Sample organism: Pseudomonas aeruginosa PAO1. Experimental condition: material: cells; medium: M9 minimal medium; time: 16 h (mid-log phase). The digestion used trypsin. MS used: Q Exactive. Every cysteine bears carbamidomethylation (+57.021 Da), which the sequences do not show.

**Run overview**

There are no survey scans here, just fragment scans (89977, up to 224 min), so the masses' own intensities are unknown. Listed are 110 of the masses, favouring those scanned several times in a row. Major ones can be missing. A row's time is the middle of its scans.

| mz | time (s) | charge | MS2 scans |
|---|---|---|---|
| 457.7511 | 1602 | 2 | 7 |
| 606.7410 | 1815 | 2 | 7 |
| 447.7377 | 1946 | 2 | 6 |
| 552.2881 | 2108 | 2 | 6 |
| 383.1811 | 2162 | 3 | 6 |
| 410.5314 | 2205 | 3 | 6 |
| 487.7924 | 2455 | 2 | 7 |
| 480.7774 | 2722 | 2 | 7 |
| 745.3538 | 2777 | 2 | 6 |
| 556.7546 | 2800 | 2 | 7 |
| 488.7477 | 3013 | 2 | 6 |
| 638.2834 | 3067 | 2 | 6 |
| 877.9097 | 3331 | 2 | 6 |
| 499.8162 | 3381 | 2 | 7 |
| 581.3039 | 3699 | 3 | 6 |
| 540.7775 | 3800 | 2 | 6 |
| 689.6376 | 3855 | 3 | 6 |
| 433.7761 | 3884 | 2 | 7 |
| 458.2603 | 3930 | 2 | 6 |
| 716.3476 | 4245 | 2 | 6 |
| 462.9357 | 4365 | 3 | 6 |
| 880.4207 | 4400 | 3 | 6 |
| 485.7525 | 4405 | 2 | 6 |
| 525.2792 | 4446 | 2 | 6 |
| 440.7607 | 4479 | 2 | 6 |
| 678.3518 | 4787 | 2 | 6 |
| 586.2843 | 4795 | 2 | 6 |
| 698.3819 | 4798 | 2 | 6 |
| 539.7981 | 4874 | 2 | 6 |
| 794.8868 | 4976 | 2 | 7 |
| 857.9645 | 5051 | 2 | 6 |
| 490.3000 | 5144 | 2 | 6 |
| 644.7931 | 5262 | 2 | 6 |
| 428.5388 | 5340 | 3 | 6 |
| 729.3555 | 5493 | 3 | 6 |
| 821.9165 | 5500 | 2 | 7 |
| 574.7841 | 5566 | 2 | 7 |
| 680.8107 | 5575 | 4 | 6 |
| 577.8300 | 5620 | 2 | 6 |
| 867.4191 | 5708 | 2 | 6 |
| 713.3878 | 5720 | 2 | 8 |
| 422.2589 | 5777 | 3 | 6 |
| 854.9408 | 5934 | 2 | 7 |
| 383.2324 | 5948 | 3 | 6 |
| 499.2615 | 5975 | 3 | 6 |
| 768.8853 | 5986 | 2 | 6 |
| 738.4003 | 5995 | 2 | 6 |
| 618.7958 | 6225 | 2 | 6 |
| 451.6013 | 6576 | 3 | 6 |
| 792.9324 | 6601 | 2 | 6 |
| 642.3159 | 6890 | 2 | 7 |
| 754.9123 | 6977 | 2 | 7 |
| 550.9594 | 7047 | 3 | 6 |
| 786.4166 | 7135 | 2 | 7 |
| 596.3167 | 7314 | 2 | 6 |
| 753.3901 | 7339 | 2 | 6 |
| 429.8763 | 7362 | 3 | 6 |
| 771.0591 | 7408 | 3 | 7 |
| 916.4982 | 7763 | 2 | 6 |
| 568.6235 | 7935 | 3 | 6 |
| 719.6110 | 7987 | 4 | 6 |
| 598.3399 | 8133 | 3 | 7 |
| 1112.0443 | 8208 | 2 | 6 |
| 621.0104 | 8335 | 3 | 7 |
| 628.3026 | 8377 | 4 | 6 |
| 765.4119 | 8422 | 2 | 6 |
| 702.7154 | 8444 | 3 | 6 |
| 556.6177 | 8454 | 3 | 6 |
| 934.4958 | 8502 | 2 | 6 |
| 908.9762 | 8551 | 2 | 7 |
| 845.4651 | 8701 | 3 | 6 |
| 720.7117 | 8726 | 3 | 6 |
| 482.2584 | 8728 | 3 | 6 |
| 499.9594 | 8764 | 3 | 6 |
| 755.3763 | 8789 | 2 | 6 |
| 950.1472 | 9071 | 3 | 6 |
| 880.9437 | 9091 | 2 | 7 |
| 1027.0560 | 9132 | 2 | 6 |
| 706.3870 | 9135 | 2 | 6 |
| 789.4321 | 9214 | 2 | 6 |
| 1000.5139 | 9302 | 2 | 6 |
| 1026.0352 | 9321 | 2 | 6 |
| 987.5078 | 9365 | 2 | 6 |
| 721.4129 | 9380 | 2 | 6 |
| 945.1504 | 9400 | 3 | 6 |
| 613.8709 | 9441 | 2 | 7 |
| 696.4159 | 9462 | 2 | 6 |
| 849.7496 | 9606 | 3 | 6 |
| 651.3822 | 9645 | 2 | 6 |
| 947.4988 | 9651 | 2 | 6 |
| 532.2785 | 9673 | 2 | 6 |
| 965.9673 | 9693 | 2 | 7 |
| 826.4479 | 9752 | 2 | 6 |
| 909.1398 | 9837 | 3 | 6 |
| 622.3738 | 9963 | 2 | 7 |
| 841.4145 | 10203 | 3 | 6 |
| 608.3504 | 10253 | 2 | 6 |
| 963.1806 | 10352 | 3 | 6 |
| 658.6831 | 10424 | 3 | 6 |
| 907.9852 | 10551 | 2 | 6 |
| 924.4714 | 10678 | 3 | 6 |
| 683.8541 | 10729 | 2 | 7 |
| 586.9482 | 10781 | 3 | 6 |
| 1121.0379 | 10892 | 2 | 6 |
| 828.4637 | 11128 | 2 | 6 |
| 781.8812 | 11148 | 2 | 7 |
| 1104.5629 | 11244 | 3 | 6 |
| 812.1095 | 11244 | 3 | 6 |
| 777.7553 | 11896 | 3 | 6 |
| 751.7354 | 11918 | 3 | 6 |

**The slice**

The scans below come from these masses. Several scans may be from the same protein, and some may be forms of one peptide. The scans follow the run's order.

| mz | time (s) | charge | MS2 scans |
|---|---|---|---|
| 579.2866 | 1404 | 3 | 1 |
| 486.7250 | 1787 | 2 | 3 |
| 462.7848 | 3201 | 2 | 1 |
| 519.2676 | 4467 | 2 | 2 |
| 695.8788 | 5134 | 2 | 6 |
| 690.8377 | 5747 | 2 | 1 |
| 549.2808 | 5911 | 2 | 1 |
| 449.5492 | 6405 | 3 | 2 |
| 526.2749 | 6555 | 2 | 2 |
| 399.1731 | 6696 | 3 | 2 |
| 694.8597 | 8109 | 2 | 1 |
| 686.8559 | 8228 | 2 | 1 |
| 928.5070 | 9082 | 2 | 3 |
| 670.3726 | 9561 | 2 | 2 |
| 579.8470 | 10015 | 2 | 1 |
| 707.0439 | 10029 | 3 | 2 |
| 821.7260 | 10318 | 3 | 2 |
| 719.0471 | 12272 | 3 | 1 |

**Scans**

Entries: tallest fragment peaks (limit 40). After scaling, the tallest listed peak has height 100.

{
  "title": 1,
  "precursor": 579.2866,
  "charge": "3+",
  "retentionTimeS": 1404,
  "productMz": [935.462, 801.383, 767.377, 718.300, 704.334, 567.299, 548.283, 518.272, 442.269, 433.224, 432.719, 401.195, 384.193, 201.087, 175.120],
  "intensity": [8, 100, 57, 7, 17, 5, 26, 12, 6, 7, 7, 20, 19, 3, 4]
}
Likeliest peptide: AEQRPANPAPGEGSAQR
Reliability: probable
Other contenders: -
From: phosphoenolpyruvate--protein phosphotransferase (PA3760, Q9HXN5)
Fragment annotation: y1 = 175.120; b2 = 201.087; b7++ = 384.193; y8++ = 401.195; b8++ = 432.719; b8++ isotope = 433.224; y5 = 518.272; int. PANPAP = 548.283; y7 = 704.334; b7 = 767.377; y8 = 801.383; b9 = 935.462

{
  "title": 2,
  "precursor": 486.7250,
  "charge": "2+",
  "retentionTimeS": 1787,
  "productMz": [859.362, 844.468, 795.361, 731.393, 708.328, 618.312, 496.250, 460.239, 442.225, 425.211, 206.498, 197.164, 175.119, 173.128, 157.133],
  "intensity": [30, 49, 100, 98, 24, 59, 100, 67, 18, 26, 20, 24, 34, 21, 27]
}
Likeliest peptide: ISEM[+15.9949]ASYR
Reliability: secure
Other contenders: -
From: Leucine-responsive regulatory protein (lrp, Q9HTP6)
Fragment annotation: a2 = 173.128; y1 = 175.119; y3 = 425.211; y4 = 496.250; y6-CH4SO = 708.328; y7-CH4SO = 795.361; y7 = 859.362

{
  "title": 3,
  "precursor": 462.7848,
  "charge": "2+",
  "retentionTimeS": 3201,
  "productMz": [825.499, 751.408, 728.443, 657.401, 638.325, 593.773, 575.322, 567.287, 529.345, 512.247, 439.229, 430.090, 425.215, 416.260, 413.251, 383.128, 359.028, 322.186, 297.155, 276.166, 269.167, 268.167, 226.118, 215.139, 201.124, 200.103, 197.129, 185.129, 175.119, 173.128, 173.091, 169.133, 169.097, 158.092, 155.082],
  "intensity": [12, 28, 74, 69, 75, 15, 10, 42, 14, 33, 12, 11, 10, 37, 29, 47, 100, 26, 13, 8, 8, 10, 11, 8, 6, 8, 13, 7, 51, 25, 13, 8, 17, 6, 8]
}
Likeliest peptide: VPAGAIVAAR
Reliability: secure
Other contenders: -
From: phosphoenolpyruvate--protein phosphotransferase (PA3760, Q9HXN5)
Fragment annotation: y1-NH3 = 158.092; a2 = 169.133; y1 = 175.119; b2 = 197.129; int. AGA = 200.103; int. PAG = 226.118; b3 = 268.167; int. PAGA = 297.155; y9++ = 413.251; y4 = 416.260; y5 = 529.345; y7 = 657.401; y8 = 728.443; y9 = 825.499
Apparently also in the isolation window: ATLAQYTR, charge 2, m/z 462.25; its peaks: b2 = 173.091; y2 = 276.166; y3 = 439.229; y4 = 567.287; y5 = 638.325; y6 = 751.408

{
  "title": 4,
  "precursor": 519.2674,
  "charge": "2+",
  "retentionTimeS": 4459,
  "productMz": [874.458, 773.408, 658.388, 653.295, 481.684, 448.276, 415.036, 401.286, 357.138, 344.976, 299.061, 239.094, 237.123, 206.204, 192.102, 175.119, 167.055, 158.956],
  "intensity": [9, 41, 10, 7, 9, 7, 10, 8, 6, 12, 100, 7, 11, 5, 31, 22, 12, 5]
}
Likeliest peptide: YTDEQLLR
Reliability: secure
Other contenders: -
From: PPM-type phosphatase domain-containing protein (PA0469, Q9I649)
Fragment annotation: y1 = 175.119; a2 = 237.123; y3 = 401.286; y5 = 658.388; y6 = 773.408; y7 = 874.458

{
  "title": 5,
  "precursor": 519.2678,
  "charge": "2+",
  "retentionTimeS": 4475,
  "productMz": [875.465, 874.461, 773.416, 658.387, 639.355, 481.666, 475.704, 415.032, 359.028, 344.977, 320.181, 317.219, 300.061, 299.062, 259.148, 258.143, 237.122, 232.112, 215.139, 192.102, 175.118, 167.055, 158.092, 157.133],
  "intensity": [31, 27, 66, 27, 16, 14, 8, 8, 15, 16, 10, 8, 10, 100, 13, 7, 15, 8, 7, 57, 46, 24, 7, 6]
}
Same precursor as scan 4 and at about the same time. Shared peaks include that scan's y1, y5, y6 and y7.
Likeliest peptide: YTDEQLLR
Reliability: secure
Other contenders: -
From: PPM-type phosphatase domain-containing protein (PA0469, Q9I649)
Fragment annotation: y1-NH3 = 158.092; y1 = 175.118; a2 = 237.122; y5 = 658.387; y6 = 773.416; y7 = 874.461

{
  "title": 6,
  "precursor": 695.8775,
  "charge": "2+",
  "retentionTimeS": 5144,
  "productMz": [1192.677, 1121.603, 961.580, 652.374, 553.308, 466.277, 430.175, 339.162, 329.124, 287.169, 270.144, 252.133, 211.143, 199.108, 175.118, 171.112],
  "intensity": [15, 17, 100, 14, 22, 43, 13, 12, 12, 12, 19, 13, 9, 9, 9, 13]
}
Likeliest peptide: TPACPLVVSPPPR
Reliability: secure
Other contenders: -
From: Rubredoxin-NAD(+) reductase (alkT, Q9HTK9)
Fragment annotation: a2 = 171.112; y1 = 175.118; b2 = 199.108; int. PL = 211.143; b3-H2O = 252.133; b3 = 270.144; b4 = 430.175; y4 = 466.277; y5 = 553.308; y6 = 652.374; y9 = 961.580; y10 = 1121.603

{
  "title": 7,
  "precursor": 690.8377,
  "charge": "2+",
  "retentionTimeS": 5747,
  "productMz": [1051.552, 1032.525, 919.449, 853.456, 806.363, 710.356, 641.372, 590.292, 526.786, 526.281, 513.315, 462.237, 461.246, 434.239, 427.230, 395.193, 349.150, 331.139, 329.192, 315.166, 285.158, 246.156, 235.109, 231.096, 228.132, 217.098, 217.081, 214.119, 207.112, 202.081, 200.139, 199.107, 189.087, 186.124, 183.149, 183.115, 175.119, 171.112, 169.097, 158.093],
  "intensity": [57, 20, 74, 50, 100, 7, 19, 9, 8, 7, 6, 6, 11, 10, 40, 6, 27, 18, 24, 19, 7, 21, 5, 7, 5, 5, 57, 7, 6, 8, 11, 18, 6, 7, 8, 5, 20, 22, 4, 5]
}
Likeliest peptide: FSNLLSEENTAR
Reliability: secure
Other contenders: -
From: Mce/MlaD domain-containing protein (PA3213, Q9HZ27)
Fragment annotation: y1-NH3 = 158.093; y1 = 175.119; int. SE-CO = 189.087; int. NL-CO = 200.139; int. SN = 202.081; a2 = 207.112; int. SE = 217.081; b2-H2O = 217.098; int. NL = 228.132; b2 = 235.109; y2 = 246.156; int. SNL = 315.166; y3-H2O = 329.192; b3-H2O = 331.139; b3 = 349.150; a4 = 434.239; y4 = 461.246; b4 = 462.237; y5 = 590.292; y7 = 806.363; y8 = 919.449; y9 = 1032.525

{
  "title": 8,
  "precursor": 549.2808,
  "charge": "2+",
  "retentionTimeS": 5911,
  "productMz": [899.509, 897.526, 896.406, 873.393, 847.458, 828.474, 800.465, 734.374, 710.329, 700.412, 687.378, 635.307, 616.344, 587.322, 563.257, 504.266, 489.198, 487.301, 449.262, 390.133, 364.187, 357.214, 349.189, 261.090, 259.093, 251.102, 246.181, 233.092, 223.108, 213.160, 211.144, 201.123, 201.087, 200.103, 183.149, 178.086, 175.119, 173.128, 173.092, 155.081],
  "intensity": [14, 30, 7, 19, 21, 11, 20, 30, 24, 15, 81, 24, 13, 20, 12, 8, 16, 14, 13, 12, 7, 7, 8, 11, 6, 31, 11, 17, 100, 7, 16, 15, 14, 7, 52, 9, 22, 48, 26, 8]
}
Likeliest peptide: SYIVMEEVK
Reliability: secure
Other contenders: -
From: Leucine-responsive regulatory protein (lrp, Q9HTP6)
Fragment annotation: a2 = 223.108; b2-H2O = 233.092; y2 = 246.181; b2 = 251.102; y3-H2O = 357.214; b3 = 364.187; int. MEE = 390.133; int. VMEE = 489.198; y4 = 504.266; y5 = 635.307; y6 = 734.374; y7 = 847.458
Apparently also in the isolation window: SIPIAEAIQR, charge 2, m/z 549.32; its peaks: y1 = 175.119; b2 = 201.123; y4 = 487.301; y5 = 616.344; y6 = 687.378; y7 = 800.465

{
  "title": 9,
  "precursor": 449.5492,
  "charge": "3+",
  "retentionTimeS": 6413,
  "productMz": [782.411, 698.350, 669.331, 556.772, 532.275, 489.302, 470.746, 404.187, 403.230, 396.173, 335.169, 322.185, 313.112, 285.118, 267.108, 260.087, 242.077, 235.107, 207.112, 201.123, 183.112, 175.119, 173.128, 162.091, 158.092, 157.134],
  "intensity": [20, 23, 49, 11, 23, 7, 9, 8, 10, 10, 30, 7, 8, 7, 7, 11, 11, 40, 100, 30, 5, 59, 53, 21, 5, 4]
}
Likeliest peptide: SFGDSALHELDR
Reliability: secure
Other contenders: -
From: PPM-type phosphatase domain-containing protein (PA0469, Q9I649)
Fragment annotation: y1-NH3 = 158.092; y1 = 175.119; a2 = 207.112; b2 = 235.107; int. GDS-H2O = 242.077; int. GDS = 260.087; int. HE = 267.108; int. ALH = 322.185; y5++ = 335.169; y3 = 403.230; y8++ = 470.746; y4 = 532.275; y10++ = 556.772; y5 = 669.331; y6 = 782.411

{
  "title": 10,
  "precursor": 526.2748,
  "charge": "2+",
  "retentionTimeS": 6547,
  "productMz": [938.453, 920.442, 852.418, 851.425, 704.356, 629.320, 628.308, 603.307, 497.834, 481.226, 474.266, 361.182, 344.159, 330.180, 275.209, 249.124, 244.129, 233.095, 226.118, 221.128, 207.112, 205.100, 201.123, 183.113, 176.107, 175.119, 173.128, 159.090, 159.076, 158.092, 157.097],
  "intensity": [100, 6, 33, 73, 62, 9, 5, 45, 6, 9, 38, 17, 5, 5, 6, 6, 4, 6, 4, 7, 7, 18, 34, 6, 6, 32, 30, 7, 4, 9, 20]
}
Likeliest peptide: ISFTELGER
Reliability: secure
Other contenders: -
From: Leucine-responsive regulatory protein (lrp, Q9HTP6)
Fragment annotation: y1-NH3 = 158.092; a2 = 173.128; y1 = 175.119; b2-H2O = 183.113; b2 = 201.123; int. FT-CO = 221.128; int. FT = 249.124; b3-H2O = 330.180; y3-NH3 = 344.159; y3 = 361.182; y4 = 474.266; y5 = 603.307; y6 = 704.356; y7 = 851.425; y8-H2O = 920.442; y8 = 938.453

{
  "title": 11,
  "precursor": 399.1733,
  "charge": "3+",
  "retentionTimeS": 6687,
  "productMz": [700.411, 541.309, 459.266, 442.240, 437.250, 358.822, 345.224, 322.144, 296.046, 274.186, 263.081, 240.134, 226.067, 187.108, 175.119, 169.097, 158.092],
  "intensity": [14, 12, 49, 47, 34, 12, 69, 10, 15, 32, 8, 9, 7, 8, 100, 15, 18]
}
Likeliest peptide: no confident match

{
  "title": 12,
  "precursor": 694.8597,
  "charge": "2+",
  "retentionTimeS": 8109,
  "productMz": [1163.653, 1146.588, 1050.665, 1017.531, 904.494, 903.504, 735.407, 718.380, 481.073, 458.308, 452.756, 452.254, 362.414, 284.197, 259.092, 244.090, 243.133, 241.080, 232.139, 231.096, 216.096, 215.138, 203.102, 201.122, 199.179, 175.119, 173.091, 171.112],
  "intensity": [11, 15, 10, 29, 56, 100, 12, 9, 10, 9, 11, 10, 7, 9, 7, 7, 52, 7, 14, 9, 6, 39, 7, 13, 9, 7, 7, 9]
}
Likeliest peptide: LEENPANYLLGR
Reliability: secure
Other contenders: -
From: Mce/MlaD domain-containing protein (PA3213, Q9HZ27)
Fragment annotation: int. LG = 171.112; y1 = 175.119; a2 = 215.138; int. EN-CO = 216.096; int. EE-CO = 231.096; y2 = 232.139; int. EE-H2O = 241.080; b2 = 243.133; int. EN = 244.090; int. EE = 259.092; int. LLG = 284.197; y8++ = 452.254; y4 = 458.308; y6-NH3 = 718.380; y6 = 735.407; y8 = 903.504; y10 = 1146.588

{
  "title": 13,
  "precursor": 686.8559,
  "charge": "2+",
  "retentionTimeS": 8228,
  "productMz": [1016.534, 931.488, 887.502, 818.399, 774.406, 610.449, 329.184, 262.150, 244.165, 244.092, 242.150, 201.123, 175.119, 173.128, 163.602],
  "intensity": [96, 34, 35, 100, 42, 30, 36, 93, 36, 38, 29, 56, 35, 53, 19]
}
Likeliest peptide: GGEIELLNIGDSR
Reliability: secure
Other contenders: -
From: PPM-type phosphatase domain-containing protein (PA0469, Q9I649)
Fragment annotation: y1 = 175.119; b3 = 244.092; y2 = 262.150; y7 = 774.406; y8 = 887.502; y9 = 1016.534

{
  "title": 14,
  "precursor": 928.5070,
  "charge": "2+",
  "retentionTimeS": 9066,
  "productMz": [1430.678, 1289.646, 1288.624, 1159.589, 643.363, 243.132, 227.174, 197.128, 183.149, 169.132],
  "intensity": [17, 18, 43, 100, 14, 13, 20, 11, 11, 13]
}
Likeliest peptide: LLLEVEPEQSSETLLR
Reliability: uncertain
Other contenders: -
From: PPM-type phosphatase domain-containing protein (PA0469, Q9I649), if the peptide is right
Fragment annotation: b2 = 227.174; int. LE = 243.132; y10 = 1159.589; y11 = 1288.624

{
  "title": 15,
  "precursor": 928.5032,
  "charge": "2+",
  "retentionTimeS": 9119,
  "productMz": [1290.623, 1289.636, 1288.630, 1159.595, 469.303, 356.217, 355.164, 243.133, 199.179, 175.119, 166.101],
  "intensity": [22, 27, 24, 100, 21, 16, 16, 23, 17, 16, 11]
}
Likeliest peptide: LLLEVEPEQSSETLLR
Reliability: probable
Other contenders: -
From: PPM-type phosphatase domain-containing protein (PA0469, Q9I649)
Fragment annotation: y1 = 175.119; a2 = 199.179; int. LE = 243.133; int. PEQ = 355.164; int. LLE = 356.217; b4 = 469.303; y10 = 1159.595; y11 = 1288.630; y11 isotope = 1289.636

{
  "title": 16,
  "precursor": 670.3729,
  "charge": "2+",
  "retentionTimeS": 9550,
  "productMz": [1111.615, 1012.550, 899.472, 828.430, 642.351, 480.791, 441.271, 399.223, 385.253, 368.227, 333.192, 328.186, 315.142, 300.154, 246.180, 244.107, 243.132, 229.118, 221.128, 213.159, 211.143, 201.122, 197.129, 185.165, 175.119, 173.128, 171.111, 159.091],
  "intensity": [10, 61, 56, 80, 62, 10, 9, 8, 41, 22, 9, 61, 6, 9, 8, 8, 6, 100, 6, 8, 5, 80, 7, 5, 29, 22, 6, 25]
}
Likeliest peptide: DLVLAWGAEPIR
Reliability: secure
Other contenders: -
From: Rubredoxin-NAD(+) reductase (alkT, Q9HTK9)
Fragment annotation: imm(W) = 159.091; y1 = 175.119; int. LV-CO = 185.165; a2 = 201.122; int. PI = 211.143; int. LV = 213.159; b2 = 229.118; int. WG = 244.107; int. AWG = 315.142; b3 = 328.186; y3-NH3 = 368.227; y3 = 385.253; b4 = 441.271; y6 = 642.351; y7 = 828.430; y8 = 899.472; y9 = 1012.550; y10 = 1111.615

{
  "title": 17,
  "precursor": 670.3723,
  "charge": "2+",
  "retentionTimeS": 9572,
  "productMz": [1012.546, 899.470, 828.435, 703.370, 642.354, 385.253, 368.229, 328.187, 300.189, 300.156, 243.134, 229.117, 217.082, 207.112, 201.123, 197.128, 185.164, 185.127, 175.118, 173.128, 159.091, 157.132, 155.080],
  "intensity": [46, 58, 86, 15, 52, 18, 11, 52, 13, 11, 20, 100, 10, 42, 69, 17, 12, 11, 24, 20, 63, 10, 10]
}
Same precursor as scan 16 and at about the same time. Recurring here: that scan's b2, b3, y1, y3, y6, y7, y8 and y9.
Likeliest peptide: DLVLAWGAEPIR
Reliability: secure
Other contenders: -
From: Rubredoxin-NAD(+) reductase (alkT, Q9HTK9)
Fragment annotation: int. LA-CO = 157.132; imm(W) = 159.091; y1 = 175.118; int. LA = 185.127; a2 = 201.123; b2 = 229.117; a3 = 300.189; b3 = 328.187; y3-NH3 = 368.229; y3 = 385.253; y6 = 642.354; y7 = 828.435; y8 = 899.470; y9 = 1012.546

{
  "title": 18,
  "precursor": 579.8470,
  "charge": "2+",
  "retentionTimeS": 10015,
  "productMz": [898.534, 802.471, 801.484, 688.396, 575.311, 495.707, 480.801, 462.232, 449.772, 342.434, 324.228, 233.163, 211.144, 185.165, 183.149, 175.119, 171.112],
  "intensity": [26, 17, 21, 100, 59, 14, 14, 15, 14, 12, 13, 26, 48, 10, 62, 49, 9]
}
Likeliest peptide: FLPLLLEASR
Reliability: secure
Other contenders: -
From: Transcriptional regulator PcaR (pcaR, Q9I6X7)
Fragment annotation: y1 = 175.119; int. LP-CO = 183.149; int. LP = 211.144; a2 = 233.163; int. LPL = 324.228; y8++ = 449.772; y4 = 462.232; y5 = 575.311; y6 = 688.396; y7 = 801.484; y8 = 898.534

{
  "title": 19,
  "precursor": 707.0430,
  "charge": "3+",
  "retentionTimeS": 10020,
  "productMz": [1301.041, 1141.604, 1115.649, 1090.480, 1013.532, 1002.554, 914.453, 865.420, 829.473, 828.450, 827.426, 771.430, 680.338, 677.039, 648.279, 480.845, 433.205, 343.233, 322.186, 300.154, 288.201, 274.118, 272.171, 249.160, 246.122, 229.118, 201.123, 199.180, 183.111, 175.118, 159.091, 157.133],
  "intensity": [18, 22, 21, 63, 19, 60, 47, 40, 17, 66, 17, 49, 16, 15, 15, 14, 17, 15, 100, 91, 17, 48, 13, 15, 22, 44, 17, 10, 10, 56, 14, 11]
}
Likeliest peptide: HSLDGGIQGLAELGPAVSELR
Reliability: favoured
Other contenders: HSLDGGIQGIAELGPAVSELR - outside chance
I/L variants: identical fragment masses.
From: Mce/MlaD domain-containing protein (PA3213, Q9HZ27)
Fragment annotation for the leading candidate: y1 = 175.118; y2 = 288.201; int. ELG = 300.154; b9++ = 433.205; b7 = 680.338; y7 = 771.430; y8 = 828.450; b9 = 865.420; y11 = 1141.604

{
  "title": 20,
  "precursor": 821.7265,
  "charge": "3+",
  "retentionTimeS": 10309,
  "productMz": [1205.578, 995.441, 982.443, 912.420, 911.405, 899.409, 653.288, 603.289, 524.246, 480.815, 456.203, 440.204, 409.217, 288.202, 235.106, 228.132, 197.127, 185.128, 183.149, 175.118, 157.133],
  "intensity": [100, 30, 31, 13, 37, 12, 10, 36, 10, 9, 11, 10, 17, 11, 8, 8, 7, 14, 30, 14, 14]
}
Likeliest peptide: VPVEGDAQDALYPINDLEDYAR
Reliability: probable
Other contenders: -
From: Rubredoxin-NAD(+) reductase (alkT, Q9HTK9)
Fragment annotation: int. AL-CO = 157.133; y1 = 175.118; int. AL = 185.128; b2 = 197.127; int. IN = 228.132; int. YA = 235.106; y3 = 409.217; y4 = 524.246; y10++ = 603.289; y5 = 653.288; b9 = 911.405; b10 = 982.443; y8 = 995.441; y10 = 1205.578

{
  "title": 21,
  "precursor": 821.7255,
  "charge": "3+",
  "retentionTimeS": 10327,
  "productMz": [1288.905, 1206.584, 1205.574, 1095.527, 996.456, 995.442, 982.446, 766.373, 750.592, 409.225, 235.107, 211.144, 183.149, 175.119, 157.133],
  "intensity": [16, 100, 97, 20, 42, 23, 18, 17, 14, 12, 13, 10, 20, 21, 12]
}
Same precursor as scan 20 and at about the same time. Recurring here: scan 20's b10, y1, y3, y8 and y10.
Likeliest peptide: VPVEGDAQDALYPINDLEDYAR
Reliability: probable
Other contenders: -
From: Rubredoxin-NAD(+) reductase (alkT, Q9HTK9)
Fragment annotation: y1 = 175.119; int. PI-CO = 183.149; int. PI = 211.144; int. YA = 235.107; y3 = 409.225; y6 = 766.373; b10 = 982.446; y8 = 995.442; b11 = 1095.527; y10 = 1205.574; y10 isotope = 1206.584

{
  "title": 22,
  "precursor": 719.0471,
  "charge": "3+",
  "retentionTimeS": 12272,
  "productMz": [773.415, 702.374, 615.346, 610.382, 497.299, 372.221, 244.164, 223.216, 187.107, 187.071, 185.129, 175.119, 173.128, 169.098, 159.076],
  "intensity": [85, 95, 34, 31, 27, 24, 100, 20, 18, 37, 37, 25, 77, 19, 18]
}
Likeliest peptide: GEDSEAALGALLAALASATAGAPK
Reliability: probable
Other contenders: -
From: phosphoenolpyruvate--protein phosphotransferase (PA3760, Q9HXN5)
Fragment annotation: a2 = 159.076; int. AP = 169.098; int. AL = 185.129; b2 = 187.071; y2 = 244.164; y4 = 372.221; y7 = 615.346; y8 = 702.374; y9 = 773.415

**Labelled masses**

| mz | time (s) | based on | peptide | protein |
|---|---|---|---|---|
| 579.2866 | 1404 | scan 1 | AEQRPANPAPGEGSAQR | phosphoenolpyruvate--protein phosphotransferase (Q9HXN5) |
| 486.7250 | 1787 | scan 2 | ISEM[+15.9949]ASYR | lrp |
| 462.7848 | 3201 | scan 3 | VPAGAIVAAR | phosphoenolpyruvate--protein phosphotransferase (Q9HXN5) |
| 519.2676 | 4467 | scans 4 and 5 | YTDEQLLR | PPM-type phosphatase domain-containing protein (Q9I649) |
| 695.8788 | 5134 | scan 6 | TPACPLVVSPPPR | alkT |
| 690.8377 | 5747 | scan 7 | FSNLLSEENTAR | Mce/MlaD domain-containing protein (Q9HZ27) |
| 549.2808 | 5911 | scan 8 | SYIVMEEVK | lrp |
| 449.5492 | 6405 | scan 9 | SFGDSALHELDR | PPM-type phosphatase domain-containing protein (Q9I649) |
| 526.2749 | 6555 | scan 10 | ISFTELGER | lrp |
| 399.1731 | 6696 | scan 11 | unlabelled | - |
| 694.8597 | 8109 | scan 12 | LEENPANYLLGR | Mce/MlaD domain-containing protein (Q9HZ27) |
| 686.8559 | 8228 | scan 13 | GGEIELLNIGDSR | PPM-type phosphatase domain-containing protein (Q9I649) |
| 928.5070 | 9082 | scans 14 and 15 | LLLEVEPEQSSETLLR | PPM-type phosphatase domain-containing protein (Q9I649) |
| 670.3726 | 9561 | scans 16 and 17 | DLVLAWGAEPIR | alkT |
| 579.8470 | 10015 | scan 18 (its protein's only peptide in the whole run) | FLPLLLEASR | pcaR (rests on one peptide) |
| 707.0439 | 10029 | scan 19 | HSLDGGIQGLAELGPAVSELR (I or L uncertain) | Mce/MlaD domain-containing protein (Q9HZ27) |
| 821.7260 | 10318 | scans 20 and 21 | VPVEGDAQDALYPINDLEDYAR | alkT |
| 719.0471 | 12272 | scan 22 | GEDSEAALGALLAALASATAGAPK | phosphoenolpyruvate--protein phosphotransferase (Q9HXN5) |

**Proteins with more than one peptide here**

- Scans 1, 3 and 22: 3 peptides of phosphoenolpyruvate--protein phosphotransferase (PA3760, Q9HXN5). These scans cover residues 156-172, 239-262 and 427-436 of its 842 residues.
- Scans 2, 8 and 10: 3 peptides of Leucine-responsive regulatory protein (lrp, Q9HTP6). These scans cover residues 28-36, 120-127 and 145-153 of its 162 residues.
- Scans 4, 5, 9, 13 and 15: 4 peptides of PPM-type phosphatase domain-containing protein (PA0469, Q9I649). These scans cover residues 62-77, 113-125, 137-148 and 233-240 of its 285 residues. Scan 14 may belong here too.
- Scans 6, 16, 17, 20 and 21: 3 peptides of Rubredoxin-NAD(+) reductase (alkT, Q9HTK9). These scans cover residues 104-137 and 321-333 of its 384 residues.
- Scans 7, 12 and 19: 3 peptides of Mce/MlaD domain-containing protein (PA3213, Q9HZ27). These scans cover residues 161-172, 260-280 and 293-304 of its 312 residues.